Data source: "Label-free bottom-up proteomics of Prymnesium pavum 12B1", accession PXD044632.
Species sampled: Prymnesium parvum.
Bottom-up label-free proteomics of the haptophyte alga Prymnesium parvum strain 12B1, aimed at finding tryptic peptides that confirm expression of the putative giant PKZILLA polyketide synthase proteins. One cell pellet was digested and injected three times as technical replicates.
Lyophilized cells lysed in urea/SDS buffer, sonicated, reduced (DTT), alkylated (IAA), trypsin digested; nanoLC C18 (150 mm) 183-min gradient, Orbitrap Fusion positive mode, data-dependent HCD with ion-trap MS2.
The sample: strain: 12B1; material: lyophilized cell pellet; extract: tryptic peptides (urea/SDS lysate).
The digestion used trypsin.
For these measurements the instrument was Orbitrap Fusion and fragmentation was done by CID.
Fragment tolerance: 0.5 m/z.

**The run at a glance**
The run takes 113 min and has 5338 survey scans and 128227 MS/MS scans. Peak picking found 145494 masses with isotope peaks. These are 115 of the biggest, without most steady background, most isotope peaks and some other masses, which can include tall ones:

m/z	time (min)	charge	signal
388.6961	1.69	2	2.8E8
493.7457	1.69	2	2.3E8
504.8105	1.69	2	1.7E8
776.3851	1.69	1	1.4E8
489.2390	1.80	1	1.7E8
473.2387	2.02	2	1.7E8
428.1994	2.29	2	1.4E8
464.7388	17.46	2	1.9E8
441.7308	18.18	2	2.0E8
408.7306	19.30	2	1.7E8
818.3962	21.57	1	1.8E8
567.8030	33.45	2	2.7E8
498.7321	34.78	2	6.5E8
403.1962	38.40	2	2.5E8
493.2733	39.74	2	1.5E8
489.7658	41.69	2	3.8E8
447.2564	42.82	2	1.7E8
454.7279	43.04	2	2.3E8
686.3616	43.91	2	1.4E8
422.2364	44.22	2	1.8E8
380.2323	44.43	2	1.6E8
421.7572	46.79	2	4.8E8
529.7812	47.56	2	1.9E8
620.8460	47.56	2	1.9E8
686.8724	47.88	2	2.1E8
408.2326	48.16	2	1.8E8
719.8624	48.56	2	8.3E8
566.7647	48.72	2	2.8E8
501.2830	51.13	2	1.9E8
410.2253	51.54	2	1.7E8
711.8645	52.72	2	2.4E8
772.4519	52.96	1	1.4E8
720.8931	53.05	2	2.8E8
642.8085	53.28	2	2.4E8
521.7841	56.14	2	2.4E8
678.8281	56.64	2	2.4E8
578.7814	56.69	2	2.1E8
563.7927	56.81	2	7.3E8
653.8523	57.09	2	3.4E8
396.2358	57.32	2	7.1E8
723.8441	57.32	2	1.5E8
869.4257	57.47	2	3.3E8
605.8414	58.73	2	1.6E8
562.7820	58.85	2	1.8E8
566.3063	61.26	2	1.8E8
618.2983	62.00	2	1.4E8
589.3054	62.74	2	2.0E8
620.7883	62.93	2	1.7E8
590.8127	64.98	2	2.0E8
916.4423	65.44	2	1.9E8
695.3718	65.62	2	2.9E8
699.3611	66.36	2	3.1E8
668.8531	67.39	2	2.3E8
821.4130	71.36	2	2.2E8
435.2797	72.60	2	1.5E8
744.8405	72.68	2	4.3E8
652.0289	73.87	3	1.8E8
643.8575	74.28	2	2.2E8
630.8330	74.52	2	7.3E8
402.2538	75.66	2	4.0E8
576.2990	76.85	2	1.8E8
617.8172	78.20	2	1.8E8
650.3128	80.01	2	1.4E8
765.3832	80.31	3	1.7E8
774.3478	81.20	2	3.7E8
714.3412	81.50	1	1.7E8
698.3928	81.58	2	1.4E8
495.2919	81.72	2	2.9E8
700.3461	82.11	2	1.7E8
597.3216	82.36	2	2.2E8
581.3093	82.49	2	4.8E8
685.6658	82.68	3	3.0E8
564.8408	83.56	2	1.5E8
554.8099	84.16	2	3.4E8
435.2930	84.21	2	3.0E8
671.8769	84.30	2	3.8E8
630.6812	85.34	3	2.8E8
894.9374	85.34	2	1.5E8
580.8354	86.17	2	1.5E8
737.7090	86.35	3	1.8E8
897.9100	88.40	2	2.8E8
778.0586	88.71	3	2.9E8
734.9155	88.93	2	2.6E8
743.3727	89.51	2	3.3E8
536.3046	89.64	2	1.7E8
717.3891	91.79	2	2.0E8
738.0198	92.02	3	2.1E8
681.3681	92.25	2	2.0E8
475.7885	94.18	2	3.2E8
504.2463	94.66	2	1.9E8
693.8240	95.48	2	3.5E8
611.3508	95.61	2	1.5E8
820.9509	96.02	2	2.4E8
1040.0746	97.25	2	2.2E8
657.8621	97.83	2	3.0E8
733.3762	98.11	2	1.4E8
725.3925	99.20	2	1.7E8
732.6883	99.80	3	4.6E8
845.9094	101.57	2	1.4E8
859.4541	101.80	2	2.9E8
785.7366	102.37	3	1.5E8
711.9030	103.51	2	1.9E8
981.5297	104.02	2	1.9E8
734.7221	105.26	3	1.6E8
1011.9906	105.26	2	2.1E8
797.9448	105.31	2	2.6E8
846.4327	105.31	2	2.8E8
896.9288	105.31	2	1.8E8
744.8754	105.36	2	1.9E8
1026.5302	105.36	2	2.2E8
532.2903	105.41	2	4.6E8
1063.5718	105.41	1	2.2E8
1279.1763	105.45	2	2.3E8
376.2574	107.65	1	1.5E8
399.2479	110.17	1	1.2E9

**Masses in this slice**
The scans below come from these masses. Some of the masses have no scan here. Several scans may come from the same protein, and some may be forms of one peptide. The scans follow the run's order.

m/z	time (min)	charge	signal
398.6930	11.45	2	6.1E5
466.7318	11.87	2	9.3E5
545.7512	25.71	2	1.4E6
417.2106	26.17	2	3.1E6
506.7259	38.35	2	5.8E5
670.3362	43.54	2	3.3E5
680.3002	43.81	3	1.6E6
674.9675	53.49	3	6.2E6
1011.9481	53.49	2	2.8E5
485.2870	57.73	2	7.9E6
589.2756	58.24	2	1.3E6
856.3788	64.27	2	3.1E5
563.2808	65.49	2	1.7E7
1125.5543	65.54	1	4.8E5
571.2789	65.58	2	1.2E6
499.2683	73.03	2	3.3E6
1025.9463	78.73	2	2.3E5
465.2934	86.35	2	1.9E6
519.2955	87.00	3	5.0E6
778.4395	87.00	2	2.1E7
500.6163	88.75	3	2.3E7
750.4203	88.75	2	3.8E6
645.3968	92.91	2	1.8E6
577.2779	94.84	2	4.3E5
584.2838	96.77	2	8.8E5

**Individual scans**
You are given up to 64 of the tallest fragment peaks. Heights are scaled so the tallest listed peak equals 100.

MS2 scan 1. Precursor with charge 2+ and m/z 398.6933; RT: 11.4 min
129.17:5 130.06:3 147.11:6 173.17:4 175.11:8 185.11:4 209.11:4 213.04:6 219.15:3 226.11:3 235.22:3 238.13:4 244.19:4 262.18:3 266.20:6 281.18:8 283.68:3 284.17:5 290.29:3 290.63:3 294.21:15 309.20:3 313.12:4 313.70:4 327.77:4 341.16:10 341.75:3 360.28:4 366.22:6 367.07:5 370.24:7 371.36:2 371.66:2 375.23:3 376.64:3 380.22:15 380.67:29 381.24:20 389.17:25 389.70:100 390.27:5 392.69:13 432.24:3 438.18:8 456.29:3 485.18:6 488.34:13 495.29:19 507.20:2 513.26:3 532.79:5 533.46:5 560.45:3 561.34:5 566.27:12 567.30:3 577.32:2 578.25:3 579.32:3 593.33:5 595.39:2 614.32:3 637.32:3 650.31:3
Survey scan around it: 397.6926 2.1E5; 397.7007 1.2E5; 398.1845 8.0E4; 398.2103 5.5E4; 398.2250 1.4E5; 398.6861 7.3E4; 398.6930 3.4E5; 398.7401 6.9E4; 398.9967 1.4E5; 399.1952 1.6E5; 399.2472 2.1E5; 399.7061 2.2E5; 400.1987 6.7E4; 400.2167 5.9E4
Fragment ions:
147.11: y1
294.21: y2
381.24: y3
438.18: y4
495.29: y5
566.27: y6
213.04: b2-H2O
284.17: b3-H2O
341.16: b4-H2O
485.18: b6-H2O
389.70: precursor-H2O++
567.30: y6 isotope
Proposed peptide: ETAGGSFK, 95%

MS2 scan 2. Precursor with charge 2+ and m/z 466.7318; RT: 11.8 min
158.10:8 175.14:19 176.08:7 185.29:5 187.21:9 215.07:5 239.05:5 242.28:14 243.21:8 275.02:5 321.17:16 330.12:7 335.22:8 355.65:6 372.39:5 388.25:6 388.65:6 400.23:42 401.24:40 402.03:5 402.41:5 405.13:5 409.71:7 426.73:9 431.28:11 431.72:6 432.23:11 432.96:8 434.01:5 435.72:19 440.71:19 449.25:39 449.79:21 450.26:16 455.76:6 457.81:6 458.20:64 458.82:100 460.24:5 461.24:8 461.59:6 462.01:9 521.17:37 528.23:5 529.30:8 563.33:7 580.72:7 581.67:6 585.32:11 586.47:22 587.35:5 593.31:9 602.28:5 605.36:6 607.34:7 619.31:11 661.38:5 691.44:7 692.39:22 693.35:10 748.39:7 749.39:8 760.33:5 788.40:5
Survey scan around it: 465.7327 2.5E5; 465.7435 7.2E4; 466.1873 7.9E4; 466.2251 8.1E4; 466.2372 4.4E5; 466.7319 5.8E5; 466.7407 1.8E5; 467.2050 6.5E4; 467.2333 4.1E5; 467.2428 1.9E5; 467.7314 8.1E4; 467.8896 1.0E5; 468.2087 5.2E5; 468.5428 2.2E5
Fragment ions: nothing assigned
Proposed peptide: none found

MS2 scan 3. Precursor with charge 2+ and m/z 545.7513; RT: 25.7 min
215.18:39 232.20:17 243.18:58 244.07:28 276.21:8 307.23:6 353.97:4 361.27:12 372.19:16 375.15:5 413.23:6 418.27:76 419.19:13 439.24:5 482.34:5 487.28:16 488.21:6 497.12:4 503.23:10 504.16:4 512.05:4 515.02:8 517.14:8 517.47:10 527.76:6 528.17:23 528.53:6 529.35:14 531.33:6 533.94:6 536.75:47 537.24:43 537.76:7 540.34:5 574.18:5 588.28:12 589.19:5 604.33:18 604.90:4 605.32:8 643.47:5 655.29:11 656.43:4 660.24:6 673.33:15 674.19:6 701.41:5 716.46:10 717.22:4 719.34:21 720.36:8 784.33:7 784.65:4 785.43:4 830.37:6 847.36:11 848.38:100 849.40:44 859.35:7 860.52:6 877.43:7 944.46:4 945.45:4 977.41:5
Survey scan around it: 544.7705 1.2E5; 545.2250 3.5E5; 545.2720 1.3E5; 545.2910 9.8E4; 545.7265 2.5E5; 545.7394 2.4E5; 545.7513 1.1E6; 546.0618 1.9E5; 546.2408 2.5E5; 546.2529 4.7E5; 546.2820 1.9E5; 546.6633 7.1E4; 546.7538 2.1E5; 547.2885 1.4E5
Fragment ions:
232.20: y2
361.27: y3
418.27: y4
517.47: y5
604.33: y6
719.34: y7
848.38: y8
977.41: y9
243.18: b2
372.19: b3
487.28: b4
574.18: b5
673.33: b6
859.35: b8
701.41: y7-H2O
830.37: y8-H2O
655.29: b6-H2O
215.18: a2
536.75: precursor-H2O++
419.19: y4 isotope
488.21: b4 isotope
656.43: b6-H2O isotope
674.19: b6 isotope
720.36: y7 isotope
849.40: y8 isotope
Proposed peptide: LEEDSVGEGR, 99%

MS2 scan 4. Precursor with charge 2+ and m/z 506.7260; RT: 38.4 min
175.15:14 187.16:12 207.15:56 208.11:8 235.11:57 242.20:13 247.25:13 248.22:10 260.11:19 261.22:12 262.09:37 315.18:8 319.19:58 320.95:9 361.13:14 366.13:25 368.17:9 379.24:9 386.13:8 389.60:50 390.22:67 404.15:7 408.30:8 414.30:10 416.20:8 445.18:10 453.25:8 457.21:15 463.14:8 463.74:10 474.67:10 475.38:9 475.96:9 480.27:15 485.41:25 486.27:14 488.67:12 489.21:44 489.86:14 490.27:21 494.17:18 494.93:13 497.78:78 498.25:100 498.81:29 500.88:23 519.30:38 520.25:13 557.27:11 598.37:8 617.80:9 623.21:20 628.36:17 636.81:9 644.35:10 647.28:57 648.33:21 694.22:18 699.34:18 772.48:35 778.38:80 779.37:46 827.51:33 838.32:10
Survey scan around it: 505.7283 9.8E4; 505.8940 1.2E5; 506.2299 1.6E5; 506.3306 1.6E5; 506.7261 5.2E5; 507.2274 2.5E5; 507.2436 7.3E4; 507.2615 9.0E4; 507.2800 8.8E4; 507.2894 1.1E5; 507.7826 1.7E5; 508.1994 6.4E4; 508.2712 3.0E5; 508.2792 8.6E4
Fragment ions:
175.15: y1
262.09: y2
319.19: y3
390.22: y4
519.30: y5
260.11: y5++
647.28: y6
778.38: y7
389.60: y7++
235.11: b2
366.13: b3
494.17: b4
623.21: b5
694.22: b6
838.32: b8
207.15: a2
497.78: precursor-H2O++
520.25: y5 isotope
648.33: y6 isotope
779.37: y7 isotope
Proposed peptide: SFMQEAGSR, 99%

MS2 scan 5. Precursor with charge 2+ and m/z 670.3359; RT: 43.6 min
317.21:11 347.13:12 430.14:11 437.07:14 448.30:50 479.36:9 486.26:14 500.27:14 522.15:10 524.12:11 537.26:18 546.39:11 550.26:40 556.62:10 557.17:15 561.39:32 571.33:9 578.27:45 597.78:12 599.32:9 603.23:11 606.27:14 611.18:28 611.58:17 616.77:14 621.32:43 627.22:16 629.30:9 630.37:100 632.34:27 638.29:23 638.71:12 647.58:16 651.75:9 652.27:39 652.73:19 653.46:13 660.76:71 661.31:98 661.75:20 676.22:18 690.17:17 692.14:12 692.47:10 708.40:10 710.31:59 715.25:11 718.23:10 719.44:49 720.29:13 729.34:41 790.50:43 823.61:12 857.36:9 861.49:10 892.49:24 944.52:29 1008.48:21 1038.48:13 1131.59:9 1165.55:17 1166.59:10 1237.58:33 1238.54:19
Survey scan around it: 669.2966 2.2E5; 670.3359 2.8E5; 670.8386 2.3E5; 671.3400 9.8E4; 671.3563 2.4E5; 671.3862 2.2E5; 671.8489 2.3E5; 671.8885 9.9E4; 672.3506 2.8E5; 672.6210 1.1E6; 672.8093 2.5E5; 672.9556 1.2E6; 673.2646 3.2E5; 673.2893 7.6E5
Fragment ions:
347.13: y3
448.30: y4
561.39: y5
632.34: y6
719.44: y7
790.50: y8
861.49: y9
1008.48: y10
578.27: y11++
479.36: b4
550.26: b5
621.32: b6
708.40: b7
892.49: b9
1165.55: b12
603.23: b6-H2O
661.31: precursor-H2O++
720.29: y7 isotope
1166.59: b12 isotope
Proposed peptide: LAM[+15.9949]M[+15.9949]AASAITATR, 99%

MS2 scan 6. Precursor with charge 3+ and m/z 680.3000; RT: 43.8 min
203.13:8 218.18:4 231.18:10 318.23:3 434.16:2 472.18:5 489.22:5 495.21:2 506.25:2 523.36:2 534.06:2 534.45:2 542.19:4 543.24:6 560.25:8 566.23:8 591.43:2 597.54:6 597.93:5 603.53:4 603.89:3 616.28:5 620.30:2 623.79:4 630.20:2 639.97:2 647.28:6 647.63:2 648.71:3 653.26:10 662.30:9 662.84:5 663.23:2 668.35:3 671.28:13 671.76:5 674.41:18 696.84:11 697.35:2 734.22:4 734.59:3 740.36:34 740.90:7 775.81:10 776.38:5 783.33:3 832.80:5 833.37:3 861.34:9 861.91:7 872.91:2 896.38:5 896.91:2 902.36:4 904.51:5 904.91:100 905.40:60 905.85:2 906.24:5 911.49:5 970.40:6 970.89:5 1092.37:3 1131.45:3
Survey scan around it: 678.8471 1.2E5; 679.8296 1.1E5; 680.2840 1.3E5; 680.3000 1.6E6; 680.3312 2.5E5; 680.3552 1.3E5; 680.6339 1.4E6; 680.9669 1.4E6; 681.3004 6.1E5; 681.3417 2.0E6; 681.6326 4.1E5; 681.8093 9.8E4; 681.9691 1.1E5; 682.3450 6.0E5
Fragment ions:
218.18: y2
1092.37: y9
653.26: y11++
696.84: y12++
740.36: y13++
775.81: y14++
861.34: y16++
904.91: y17++
970.40: y18++
231.18: b2
318.23: b3
489.22: b5
560.25: b6
647.28: b7
734.22: b8
911.49: b17++
472.18: b5-NH3
542.19: b6-H2O
543.24: b6-NH3
203.13: a2
674.41: precursor-H2O+++
Proposed peptide: VMSGNASSGRPM[+15.9949]AWEEDAK, 98%

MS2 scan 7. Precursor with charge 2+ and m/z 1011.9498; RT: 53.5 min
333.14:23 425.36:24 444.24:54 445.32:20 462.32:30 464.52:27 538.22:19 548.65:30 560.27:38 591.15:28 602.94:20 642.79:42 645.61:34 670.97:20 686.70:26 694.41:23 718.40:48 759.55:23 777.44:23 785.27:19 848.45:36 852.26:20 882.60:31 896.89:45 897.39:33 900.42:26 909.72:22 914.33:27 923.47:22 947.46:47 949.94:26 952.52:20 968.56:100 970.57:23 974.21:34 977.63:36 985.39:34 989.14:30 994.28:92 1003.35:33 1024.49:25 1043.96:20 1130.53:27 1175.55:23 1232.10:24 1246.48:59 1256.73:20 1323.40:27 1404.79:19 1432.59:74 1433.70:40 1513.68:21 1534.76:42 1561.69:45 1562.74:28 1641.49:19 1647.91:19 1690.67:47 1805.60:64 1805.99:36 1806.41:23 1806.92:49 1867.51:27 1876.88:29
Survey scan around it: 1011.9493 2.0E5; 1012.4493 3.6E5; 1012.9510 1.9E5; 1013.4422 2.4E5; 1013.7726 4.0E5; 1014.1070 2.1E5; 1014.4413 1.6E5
Relative to scan 6, this peptide measures about 15.99 Da lighter. Recurring here: scan 6's b6. Moved by the same mass, divided by the ion's charge: that scan's y11++ to 645.61, y17++ to 896.89.
Fragment ions:
333.14: y3
462.32: y4
591.15: y5
777.44: y6
848.45: y7
645.61: y11++
1534.76: y14
896.89: y17++
560.27: b6
947.46: b10
1175.55: b12
1246.48: b13
1432.59: b14
1561.69: b15
1690.67: b16
1805.60: b17
1876.88: b18
1003.35: precursor-H2O++
1433.70: b14 isotope
1562.74: b15 isotope
Proposed peptide: VMSGNASSGRPMAWEEDAK, 99%

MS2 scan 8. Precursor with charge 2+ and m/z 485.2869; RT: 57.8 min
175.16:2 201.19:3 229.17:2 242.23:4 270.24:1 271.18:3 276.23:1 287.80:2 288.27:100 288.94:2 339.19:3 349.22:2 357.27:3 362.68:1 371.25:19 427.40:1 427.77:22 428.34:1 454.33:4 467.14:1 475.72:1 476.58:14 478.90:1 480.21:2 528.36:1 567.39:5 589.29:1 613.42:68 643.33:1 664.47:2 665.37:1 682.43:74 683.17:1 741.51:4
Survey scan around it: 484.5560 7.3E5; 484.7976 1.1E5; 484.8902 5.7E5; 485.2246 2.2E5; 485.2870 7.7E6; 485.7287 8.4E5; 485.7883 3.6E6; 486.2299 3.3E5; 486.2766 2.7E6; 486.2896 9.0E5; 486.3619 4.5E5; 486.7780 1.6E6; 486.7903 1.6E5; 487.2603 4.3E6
Fragment ions:
175.16: y1
288.27: y2
613.42: y5
741.51: y6
371.25: y6++
427.77: y7++
357.27: b3
454.33: b4
567.39: b5
682.43: b6
271.18: y2-NH3
339.19: b3-H2O
664.47: b6-H2O
201.19: a2
476.58: precursor-H2O++
Proposed peptide: DLKPLDLR, 99%

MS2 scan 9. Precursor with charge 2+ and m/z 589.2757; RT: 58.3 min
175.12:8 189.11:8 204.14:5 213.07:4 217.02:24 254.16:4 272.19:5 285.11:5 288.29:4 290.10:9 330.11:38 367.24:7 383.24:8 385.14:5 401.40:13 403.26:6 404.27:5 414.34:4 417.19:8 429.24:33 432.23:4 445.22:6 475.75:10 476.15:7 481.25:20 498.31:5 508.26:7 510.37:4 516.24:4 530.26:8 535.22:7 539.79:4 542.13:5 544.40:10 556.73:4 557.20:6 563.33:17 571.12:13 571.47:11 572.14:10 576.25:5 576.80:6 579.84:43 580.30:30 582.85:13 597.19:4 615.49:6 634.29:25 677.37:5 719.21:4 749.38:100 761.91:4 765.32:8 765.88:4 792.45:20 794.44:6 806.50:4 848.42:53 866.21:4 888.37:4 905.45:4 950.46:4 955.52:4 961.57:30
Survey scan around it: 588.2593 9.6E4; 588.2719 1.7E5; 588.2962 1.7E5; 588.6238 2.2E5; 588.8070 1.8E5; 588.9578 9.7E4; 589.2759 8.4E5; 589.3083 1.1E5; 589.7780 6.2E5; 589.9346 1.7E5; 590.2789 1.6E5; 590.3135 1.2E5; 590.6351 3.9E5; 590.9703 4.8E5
Fragment ions:
175.12: y1
290.10: y2
403.26: y3
563.33: y4
634.29: y5
749.38: y6
848.42: y7
961.57: y8
481.25: y8++
217.02: b2
330.11: b3
429.24: b4
544.40: b5
615.49: b6
888.37: b8
272.19: y2-H2O
385.14: y3-H2O
597.19: b6-H2O
189.11: a2
401.40: a4
579.84: precursor-H2O++
Proposed peptide: SELVDAC[+57.0215]LDR, 99%

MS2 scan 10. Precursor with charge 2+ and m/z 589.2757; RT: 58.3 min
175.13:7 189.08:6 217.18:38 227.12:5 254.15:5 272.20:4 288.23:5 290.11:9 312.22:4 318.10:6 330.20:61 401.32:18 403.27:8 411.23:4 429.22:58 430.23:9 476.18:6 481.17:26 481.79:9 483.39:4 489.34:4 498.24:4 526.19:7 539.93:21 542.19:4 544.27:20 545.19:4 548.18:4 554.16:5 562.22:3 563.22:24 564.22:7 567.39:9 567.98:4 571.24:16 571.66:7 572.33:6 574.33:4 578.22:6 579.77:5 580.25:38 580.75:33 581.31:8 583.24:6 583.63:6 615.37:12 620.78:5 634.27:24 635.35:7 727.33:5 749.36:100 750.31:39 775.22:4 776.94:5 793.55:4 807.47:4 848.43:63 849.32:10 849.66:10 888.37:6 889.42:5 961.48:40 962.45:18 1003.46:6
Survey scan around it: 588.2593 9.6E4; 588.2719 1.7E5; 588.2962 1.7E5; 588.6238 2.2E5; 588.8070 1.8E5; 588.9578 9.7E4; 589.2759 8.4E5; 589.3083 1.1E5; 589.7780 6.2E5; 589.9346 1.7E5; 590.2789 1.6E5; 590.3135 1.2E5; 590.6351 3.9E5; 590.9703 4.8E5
The same precursor as scan 9 and at about the same time. Recurring here: scan 9's y2, y3, y4, y5, y6, y7, y8 and y8++.
Fragment ions:
175.13: y1
290.11: y2
403.27: y3
563.22: y4
634.27: y5
749.36: y6
848.43: y7
961.48: y8
481.17: y8++
217.18: b2
330.20: b3
429.22: b4
544.27: b5
615.37: b6
775.22: b7
888.37: b8
1003.46: b9
272.20: y2-H2O
312.22: b3-H2O
411.23: b4-H2O
526.19: b5-H2O
189.08: a2
401.32: a4
580.25: precursor-H2O++
430.23: b4 isotope
564.22: y4 isotope
635.35: y5 isotope
750.31: y6 isotope
849.32: y7 isotope
962.45: y8 isotope
Proposed peptide: SELVDAC[+57.0215]LDR, 99%

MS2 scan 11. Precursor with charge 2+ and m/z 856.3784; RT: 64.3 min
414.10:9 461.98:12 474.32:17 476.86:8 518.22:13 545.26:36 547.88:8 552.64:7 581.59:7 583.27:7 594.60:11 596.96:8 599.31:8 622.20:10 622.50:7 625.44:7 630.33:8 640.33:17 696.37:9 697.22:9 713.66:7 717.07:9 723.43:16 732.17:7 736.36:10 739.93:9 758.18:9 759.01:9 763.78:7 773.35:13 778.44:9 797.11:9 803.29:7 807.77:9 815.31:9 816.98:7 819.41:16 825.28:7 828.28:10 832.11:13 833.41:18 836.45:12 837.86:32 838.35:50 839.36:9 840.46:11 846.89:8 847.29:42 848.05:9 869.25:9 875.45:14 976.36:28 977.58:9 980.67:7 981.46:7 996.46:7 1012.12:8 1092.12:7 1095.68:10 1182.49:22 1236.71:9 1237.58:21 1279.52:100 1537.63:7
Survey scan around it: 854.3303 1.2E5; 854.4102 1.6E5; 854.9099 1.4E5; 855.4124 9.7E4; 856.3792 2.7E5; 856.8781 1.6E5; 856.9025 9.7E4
Fragment ions:
622.20: y5
723.43: y6
1095.68: y10
1182.49: y11
1279.52: y12
640.33: y12++
713.66: y13++
732.17: b7
1537.63: b15
599.31: b6-H2O
833.41: y8-H2O or a8
847.29: precursor-H2O++
Proposed peptide: LGDFPSDEGATC[+57.0215]TSVR, 99%

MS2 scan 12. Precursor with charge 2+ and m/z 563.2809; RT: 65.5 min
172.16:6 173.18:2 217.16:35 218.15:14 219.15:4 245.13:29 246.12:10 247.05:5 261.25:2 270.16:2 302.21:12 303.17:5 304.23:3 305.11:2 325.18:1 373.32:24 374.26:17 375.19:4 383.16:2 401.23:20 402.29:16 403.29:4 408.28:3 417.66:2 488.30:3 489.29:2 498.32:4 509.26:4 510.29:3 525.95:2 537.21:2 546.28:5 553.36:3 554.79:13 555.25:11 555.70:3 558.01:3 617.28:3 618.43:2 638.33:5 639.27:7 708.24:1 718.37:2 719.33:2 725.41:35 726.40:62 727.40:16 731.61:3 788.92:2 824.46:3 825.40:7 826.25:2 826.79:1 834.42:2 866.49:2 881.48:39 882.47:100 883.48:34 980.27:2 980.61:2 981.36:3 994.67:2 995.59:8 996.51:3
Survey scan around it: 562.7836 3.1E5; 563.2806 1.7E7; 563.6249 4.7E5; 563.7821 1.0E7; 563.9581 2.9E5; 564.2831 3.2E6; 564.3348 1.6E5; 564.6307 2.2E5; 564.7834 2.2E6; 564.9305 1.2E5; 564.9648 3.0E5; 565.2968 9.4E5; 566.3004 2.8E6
Fragment ions:
261.25: y2
408.28: y3
509.26: y4
638.33: y5
725.41: y6
824.46: y7
881.48: y8
245.13: b2
302.21: b3
401.23: b4
488.30: b5
617.28: b6
718.37: b7
383.16: b4-H2O
217.16: a2
373.32: a4
555.25: precursor-NH3++
Proposed peptide: MLGVSETFNK, 99%

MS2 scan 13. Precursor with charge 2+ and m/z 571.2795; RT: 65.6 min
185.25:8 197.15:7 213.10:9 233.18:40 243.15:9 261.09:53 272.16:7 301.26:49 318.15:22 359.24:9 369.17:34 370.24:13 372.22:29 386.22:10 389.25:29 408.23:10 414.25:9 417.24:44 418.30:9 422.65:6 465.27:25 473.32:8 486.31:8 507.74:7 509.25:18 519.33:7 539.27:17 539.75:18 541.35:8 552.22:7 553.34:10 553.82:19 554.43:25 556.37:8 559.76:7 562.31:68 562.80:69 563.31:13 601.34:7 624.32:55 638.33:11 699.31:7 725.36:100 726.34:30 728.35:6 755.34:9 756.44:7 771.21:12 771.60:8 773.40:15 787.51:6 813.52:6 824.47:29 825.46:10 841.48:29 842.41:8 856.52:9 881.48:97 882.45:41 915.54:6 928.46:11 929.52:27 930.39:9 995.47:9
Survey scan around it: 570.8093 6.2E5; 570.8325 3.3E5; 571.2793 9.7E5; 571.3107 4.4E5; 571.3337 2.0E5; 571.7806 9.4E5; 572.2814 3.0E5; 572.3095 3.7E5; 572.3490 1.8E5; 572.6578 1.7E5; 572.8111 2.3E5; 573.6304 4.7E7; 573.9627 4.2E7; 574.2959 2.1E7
Compared with scan 12, this peptide measures about 16.00 Da heavier. Recurring here: scan 12's y3, y4, y5, y6, y7 and y8. Moved by the same mass: scan 12's b3 to 318.15, b4 to 417.24.
Fragment ions:
408.23: y3
509.25: y4
638.33: y5
725.36: y6
824.47: y7
881.48: y8
318.15: b3
417.24: b4
995.47: b9
486.31: b5-H2O
233.18: a2
389.25: a4
243.15: b2-H2O or y2-H2O
261.09: b2 or y2
562.31: precursor-H2O++
418.30: b4 isotope
726.34: y6 isotope
825.46: y7 isotope
882.45: y8 isotope
Proposed peptide: M[+15.9949]LGVSETFNK, 99%

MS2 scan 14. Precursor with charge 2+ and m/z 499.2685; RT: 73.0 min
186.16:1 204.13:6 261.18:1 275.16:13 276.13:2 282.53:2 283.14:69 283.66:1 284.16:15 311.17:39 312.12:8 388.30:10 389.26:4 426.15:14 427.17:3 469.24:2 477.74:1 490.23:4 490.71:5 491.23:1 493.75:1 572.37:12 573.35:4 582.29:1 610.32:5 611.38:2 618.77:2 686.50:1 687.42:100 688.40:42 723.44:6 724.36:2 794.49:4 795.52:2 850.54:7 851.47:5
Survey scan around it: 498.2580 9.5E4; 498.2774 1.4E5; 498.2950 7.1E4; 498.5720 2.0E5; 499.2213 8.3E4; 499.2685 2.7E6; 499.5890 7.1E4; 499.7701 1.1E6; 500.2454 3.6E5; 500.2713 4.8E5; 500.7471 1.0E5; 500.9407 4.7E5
Fragment ions:
204.13: y2
275.16: y3
388.30: y4
572.37: y6
687.42: y7
850.54: y8
311.17: b2
426.15: b3
610.32: b5
723.44: b6
794.49: b7
851.47: b8
283.14: a2
490.23: precursor-H2O++
389.26: y4 isotope
427.17: b3 isotope
573.35: y6 isotope
611.38: b5 isotope
688.40: y7 isotope
724.36: b6 isotope
795.52: b7 isotope
Proposed peptide: FYDALIAGK, 99%

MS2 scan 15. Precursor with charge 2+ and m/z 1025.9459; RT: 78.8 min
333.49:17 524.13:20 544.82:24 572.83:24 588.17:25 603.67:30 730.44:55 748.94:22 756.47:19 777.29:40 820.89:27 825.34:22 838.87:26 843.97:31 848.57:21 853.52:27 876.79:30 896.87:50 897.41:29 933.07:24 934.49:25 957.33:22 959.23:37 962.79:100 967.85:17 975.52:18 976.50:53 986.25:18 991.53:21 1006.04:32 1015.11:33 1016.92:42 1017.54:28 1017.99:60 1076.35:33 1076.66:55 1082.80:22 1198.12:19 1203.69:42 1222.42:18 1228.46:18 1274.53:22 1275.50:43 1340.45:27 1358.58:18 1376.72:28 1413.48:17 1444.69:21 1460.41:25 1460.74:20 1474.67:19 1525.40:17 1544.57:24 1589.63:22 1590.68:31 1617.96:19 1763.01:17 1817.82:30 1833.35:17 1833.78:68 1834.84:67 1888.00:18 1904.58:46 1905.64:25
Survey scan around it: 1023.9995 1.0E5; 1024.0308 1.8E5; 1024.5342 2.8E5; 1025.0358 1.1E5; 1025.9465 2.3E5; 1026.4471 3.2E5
Relative to scan 7, the neutral mass is about 27.99 Da heavier. Shared peaks include that scan's y6, y7 and y17++. Shifted by that mass: scan 7's b6 to 588.17, b10 to 975.52, b12 to 1203.69, b13 to 1274.53, b14 to 1460.41.
Fragment ions:
777.29: y6
848.57: y7
1076.66: y9
1376.72: y12
853.52: y16++
896.87: y17++
962.79: y18++
588.17: b6
975.52: b10
1203.69: b12
1274.53: b13
1460.41: b14
1589.63: b15
1833.78: b17
1904.58: b18
1358.58: y12-H2O
957.33: b10-H2O
1016.92: precursor-H2O++
1834.84: b17 isotope
1905.64: b18 isotope
Proposed peptide: [+27.9949]-VMSGNASSGRPMAWEEDAK, 85%

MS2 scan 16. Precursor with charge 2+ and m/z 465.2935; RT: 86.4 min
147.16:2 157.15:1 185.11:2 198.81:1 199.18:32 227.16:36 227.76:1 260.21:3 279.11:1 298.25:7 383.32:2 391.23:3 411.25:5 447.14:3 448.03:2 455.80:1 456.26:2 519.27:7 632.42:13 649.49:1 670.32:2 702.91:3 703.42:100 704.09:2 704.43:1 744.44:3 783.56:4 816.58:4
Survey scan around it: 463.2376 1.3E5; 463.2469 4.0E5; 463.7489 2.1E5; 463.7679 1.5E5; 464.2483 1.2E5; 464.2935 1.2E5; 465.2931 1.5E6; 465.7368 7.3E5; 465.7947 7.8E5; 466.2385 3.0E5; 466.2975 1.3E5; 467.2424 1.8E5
Fragment ions:
147.16: y1
260.21: y2
391.23: y3
519.27: y4
632.42: y5
703.42: y6
816.58: y7
227.16: b2
298.25: b3
411.25: b4
783.56: b7
199.18: a2
456.26: precursor-H2O++
Proposed peptide: LLAIQMLK, 99%

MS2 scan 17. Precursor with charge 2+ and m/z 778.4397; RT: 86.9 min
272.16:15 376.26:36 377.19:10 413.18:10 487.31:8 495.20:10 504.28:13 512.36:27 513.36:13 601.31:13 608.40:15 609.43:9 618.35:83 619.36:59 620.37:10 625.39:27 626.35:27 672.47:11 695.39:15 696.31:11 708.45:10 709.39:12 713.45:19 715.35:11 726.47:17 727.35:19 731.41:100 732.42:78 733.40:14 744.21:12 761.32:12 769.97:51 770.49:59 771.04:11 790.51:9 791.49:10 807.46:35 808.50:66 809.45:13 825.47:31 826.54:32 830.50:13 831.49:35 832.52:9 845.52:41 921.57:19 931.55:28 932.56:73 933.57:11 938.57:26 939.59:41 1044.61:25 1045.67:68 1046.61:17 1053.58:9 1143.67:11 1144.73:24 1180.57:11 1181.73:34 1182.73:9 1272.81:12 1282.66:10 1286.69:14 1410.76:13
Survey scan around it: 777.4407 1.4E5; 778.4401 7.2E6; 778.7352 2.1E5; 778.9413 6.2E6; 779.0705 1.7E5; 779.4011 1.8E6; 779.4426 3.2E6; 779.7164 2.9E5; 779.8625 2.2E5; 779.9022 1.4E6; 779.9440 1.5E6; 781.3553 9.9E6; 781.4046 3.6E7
Fragment ions:
376.26: y3
504.28: y4
618.35: y5
731.41: y6
830.50: y7
931.55: y8
1044.61: y9
1143.67: y10
413.18: b4
512.36: b5
625.39: b6
726.47: b7
825.47: b8
938.57: b9
1180.57: b11
487.31: y4-NH3
601.31: y5-NH3
713.45: y6-H2O
495.20: b5-NH3
608.40: b6-NH3
708.45: b7-H2O
709.39: b7-NH3
807.46: b8-H2O
808.50: b8-NH3
921.57: b9-NH3
377.19: y3 isotope
809.45: b8-NH3 isotope
Proposed peptide: NVAQVLTVINQTQK, 99%

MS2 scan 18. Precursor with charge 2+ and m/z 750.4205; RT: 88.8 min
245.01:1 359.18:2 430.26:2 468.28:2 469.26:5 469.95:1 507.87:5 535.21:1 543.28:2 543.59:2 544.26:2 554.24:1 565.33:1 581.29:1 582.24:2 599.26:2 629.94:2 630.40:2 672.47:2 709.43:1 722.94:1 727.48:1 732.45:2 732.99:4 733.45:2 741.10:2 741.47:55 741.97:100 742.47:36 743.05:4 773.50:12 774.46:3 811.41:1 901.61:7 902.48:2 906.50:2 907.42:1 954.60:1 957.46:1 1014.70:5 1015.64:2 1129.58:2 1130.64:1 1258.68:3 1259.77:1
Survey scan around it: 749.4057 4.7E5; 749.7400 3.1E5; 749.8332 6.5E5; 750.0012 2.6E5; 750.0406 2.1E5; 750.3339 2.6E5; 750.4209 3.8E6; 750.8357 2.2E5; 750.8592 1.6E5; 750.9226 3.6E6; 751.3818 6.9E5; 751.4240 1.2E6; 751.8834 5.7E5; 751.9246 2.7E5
Fragment ions:
543.28: y5
672.47: y6
773.50: y7
901.61: y8
1014.70: y9
507.87: y9++
1129.58: y10
1258.68: y11
468.28: b4-H2O
469.26: b4-NH3
741.47: precursor-H2O++
774.46: y7 isotope
902.48: y8 isotope
1015.64: y9 isotope
1130.64: y10 isotope
1259.77: y11 isotope
Proposed peptide: QLEDLKTELAALR, 99%

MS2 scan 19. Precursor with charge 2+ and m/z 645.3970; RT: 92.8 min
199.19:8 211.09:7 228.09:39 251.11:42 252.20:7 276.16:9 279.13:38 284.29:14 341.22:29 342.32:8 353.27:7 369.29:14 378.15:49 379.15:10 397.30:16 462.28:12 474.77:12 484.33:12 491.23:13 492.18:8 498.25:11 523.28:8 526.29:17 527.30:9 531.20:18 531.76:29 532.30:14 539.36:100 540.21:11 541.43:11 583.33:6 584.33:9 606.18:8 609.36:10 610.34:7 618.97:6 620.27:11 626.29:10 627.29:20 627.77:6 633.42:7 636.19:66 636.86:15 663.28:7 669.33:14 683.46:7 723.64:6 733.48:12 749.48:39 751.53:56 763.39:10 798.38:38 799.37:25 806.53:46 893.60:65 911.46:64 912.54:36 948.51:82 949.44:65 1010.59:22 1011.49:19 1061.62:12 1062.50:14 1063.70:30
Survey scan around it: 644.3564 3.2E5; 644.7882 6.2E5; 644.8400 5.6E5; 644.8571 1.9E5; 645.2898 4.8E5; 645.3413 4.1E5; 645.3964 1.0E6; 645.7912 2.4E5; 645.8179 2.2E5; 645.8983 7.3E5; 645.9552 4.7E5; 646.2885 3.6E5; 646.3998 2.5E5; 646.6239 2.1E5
Fragment ions:
539.36: y5
749.48: y7
806.53: y8
893.60: y9
1063.70: y11
284.29: b3
397.30: b4
484.33: b5
541.43: b6
751.53: b8
733.48: b8-H2O
199.19: a2
369.29: a4
723.64: a8
523.28: b6-H2O or y11-H2O++
636.19: precursor-H2O++
540.21: y5 isotope
Proposed peptide: LIGLSGPIPGPIR, 99%

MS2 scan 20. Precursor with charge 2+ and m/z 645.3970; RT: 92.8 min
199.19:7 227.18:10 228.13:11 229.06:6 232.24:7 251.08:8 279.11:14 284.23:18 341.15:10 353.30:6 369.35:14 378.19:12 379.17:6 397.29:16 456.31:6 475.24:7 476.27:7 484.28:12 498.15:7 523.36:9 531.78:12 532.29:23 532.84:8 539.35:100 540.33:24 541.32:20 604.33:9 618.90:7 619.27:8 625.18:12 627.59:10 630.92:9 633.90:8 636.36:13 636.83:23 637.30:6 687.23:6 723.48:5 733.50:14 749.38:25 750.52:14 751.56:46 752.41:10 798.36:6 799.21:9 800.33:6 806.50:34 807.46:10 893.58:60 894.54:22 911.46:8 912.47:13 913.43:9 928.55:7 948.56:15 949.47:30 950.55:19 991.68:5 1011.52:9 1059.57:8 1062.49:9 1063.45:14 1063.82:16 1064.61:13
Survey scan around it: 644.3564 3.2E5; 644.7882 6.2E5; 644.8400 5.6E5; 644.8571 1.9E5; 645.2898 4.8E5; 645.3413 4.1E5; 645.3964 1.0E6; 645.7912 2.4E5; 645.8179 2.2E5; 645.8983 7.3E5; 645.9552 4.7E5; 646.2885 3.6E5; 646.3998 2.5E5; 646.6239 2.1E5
Same precursor as scan 19 and at about the same time. Recurring here: that scan's b3, b4, b5, b8, y5, y7, y8 and y9.
Fragment ions:
539.35: y5
749.38: y7
806.50: y8
893.58: y9
532.29: y11++
227.18: b2
284.23: b3
397.29: b4
484.28: b5
751.56: b8
523.36: b6-H2O
733.50: b8-H2O
199.19: a2
369.35: a4
456.31: a5
723.48: a8
636.36: precursor-H2O++
540.33: y5 isotope
750.52: y7 isotope
752.41: b8 isotope
807.46: y8 isotope
894.54: y9 isotope
Proposed peptide: LIGLSGPIPGPIR, 99%

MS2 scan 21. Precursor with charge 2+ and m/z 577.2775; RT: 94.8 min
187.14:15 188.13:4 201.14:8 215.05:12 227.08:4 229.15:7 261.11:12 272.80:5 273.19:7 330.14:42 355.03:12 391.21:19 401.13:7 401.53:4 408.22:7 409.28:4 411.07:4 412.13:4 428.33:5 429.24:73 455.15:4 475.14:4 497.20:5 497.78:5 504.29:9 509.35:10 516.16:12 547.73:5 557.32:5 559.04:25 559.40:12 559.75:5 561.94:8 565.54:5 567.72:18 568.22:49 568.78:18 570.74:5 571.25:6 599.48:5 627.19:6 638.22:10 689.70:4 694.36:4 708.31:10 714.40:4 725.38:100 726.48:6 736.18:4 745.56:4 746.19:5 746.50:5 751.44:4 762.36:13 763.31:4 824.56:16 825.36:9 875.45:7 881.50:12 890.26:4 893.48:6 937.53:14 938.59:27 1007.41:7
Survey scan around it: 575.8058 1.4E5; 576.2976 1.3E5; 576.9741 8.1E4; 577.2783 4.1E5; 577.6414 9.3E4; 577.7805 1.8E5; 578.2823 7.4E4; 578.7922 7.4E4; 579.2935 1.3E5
Relative to scan 12, this peptide measures about 27.99 Da heavier. The peaks in common include scan 12's y2, y3, y4, y5, y6, y7 and y8. Shifted by that mass: scan 12's b2 to 273.19, b3 to 330.14, b4 to 429.24, b5 to 516.16, b7 to 746.50.
Fragment ions:
261.11: y2
408.22: y3
509.35: y4
638.22: y5
725.38: y6
824.56: y7
881.50: y8
273.19: b2
330.14: b3
429.24: b4
516.16: b5
746.50: b7
893.48: b8
1007.41: b9
391.21: y3-NH3
708.31: y6-NH3
627.19: b6-H2O
875.45: b8-H2O
568.22: precursor-H2O++
726.48: y6 isotope
Proposed peptide: [+27.9949]-MLGVSETFNK, 90%

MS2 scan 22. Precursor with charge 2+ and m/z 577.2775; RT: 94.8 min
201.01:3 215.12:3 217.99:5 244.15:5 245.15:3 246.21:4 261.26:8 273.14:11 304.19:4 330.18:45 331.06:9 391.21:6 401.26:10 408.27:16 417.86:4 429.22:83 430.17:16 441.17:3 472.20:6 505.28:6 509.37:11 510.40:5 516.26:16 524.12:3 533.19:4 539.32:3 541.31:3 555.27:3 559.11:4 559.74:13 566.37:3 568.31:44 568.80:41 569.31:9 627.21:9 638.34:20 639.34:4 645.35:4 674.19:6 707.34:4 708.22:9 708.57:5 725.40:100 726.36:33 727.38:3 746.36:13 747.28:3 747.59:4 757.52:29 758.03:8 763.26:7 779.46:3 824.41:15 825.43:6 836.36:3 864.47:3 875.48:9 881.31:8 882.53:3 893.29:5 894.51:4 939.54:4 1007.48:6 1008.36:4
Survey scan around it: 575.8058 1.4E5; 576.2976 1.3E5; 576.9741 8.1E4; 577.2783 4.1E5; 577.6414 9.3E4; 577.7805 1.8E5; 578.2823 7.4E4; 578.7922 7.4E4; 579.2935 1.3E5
The same precursor as scan 21 and at about the same time. Shared peaks include that scan's b7, b9, y2, y3, y4, y5, y6 and y7.
Fragment ions:
261.26: y2
408.27: y3
509.37: y4
638.34: y5
725.40: y6
824.41: y7
273.14: b2
330.18: b3
429.22: b4
516.26: b5
645.35: b6
746.36: b7
1007.48: b9
244.15: y2-NH3
391.21: y3-NH3
707.34: y6-H2O
864.47: y8-NH3
627.21: b6-H2O
875.48: b8-H2O
401.26: a4
568.31: precursor-H2O++
430.17: b4 isotope
510.40: y4 isotope
639.34: y5 isotope
726.36: y6 isotope
747.28: b7 isotope
825.43: y7 isotope
1008.36: b9 isotope
Proposed peptide: [+27.9949]-MLGVSETFNK, 90%

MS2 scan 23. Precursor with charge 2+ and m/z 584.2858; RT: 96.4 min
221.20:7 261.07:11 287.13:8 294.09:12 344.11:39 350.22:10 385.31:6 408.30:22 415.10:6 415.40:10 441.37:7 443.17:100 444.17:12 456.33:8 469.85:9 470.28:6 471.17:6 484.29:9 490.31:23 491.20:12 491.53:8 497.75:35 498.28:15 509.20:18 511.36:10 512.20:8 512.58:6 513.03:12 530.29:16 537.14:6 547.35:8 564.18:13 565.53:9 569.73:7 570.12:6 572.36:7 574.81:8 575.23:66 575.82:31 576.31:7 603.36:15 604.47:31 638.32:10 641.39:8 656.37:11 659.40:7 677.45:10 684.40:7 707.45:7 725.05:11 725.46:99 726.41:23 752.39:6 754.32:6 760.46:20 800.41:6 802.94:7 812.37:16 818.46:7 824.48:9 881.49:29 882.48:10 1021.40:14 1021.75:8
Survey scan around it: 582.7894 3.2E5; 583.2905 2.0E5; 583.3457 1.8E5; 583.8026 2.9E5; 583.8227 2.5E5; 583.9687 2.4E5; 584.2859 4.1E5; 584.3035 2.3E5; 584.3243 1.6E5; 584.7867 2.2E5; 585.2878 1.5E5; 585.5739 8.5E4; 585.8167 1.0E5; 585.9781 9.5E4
Against scan 12, this peptide measures about 42.01 Da heavier. Shared peaks include scan 12's y2, y3, y4, y5, y6, y7 and y8. Shifted by that mass: that scan's b2 to 287.13, b3 to 344.11, b4 to 443.17, b5 to 530.29, b6 to 659.40.
Fragment ions:
261.07: y2
408.30: y3
509.20: y4
638.32: y5
725.46: y6
824.48: y7
881.49: y8
441.37: y8++
497.75: y9++
287.13: b2
344.11: b3
443.17: b4
530.29: b5
659.40: b6
760.46: b7
1021.40: b9
707.45: y6-H2O
641.39: b6-H2O
415.10: a4
575.23: precursor-H2O++
444.17: b4 isotope
726.41: y6 isotope
882.48: y8 isotope
Proposed peptide: [+42.0106]-MLGVSETFNK, 99%

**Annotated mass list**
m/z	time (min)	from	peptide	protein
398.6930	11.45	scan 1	ETAGGSFK	Mannosyltransferase (A0AB34K4Z2)
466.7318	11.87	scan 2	unknown	-
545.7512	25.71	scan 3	LEEDSVGEGR	Letm1 RBD domain-containing protein (A0AB34KA93)
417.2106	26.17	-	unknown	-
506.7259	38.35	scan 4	SFMQEAGSR	Peptidase S9 prolyl oligopeptidase catalytic domain-containing protein (A0AB34JS30)
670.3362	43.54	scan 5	LAM[+15.9949]M[+15.9949]AASAITATR	Letm1 RBD domain-containing protein (A0AB34KA93)
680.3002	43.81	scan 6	VMSGNASSGRPM[+15.9949]AWEEDAK	Glutathione transferase (A0AB34JQ96)
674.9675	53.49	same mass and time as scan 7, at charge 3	VMSGNASSGRPMAWEEDAK	Glutathione transferase (A0AB34JQ96)
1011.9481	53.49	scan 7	VMSGNASSGRPMAWEEDAK	Glutathione transferase (A0AB34JQ96)
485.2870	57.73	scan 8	DLKPLDLR	60S ribosomal protein L35 (A0AB34JJK4)
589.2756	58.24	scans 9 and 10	SELVDAC[+57.0215]LDR	Letm1 RBD domain-containing protein (A0AB34KA93)
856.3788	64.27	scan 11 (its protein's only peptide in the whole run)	LGDFPSDEGATC[+57.0215]TSVR	WD repeat-containing protein 54 beta-propeller domain-containing protein (A0AB34ID31) (rests on one peptide)
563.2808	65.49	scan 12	MLGVSETFNK	Glutathione transferase (A0AB34JQ96)
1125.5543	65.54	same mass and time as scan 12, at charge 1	MLGVSETFNK	Glutathione transferase (A0AB34JQ96)
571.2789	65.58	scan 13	M[+15.9949]LGVSETFNK	Glutathione transferase (A0AB34JQ96)
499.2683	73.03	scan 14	FYDALIAGK	Chalcone isomerase domain-containing protein (A0AB34ICK5)
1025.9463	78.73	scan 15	[+27.9949]-VMSGNASSGRPMAWEEDAK	Glutathione transferase (A0AB34JQ96)
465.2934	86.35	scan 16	LLAIQMLK	Letm1 RBD domain-containing protein (A0AB34KA93)
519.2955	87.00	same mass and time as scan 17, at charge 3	NVAQVLTVINQTQK	60S ribosomal protein L35 (A0AB34JJK4)
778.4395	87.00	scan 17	NVAQVLTVINQTQK	60S ribosomal protein L35 (A0AB34JJK4)
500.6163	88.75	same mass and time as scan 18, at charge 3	QLEDLKTELAALR	60S ribosomal protein L35 (A0AB34JJK4)
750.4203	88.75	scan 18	QLEDLKTELAALR	60S ribosomal protein L35 (A0AB34JJK4)
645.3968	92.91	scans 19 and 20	LIGLSGPIPGPIR	Letm1 RBD domain-containing protein (A0AB34KA93)
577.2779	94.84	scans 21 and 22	[+27.9949]-MLGVSETFNK	Glutathione transferase (A0AB34JQ96)
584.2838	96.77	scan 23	[+42.0106]-MLGVSETFNK	Glutathione transferase (A0AB34JQ96)

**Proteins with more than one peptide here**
- Scans 3, 5, 9, 10, 16, 19 and 20: 5 peptides of Letm1 RBD domain-containing protein (AB1Y20_000829, A0AB34KA93). These scans cover residues 141-150, 160-167, 215-227, 256-265 and 304-316 of its 330 residues.
- Scans 6, 7, 12, 13, 15, 21, 22 and 23: 2 peptides of Glutathione transferase (AB1Y20_019016, A0AB34JQ96). These scans cover residues 1-10 and 35-53 of its 163 residues.
- Scans 8, 17 and 18: 3 peptides of 60S ribosomal protein L35 (AB1Y20_022697, A0AB34JJK4). These scans cover residues 19-31, 52-65 and 76-83 of its 122 residues.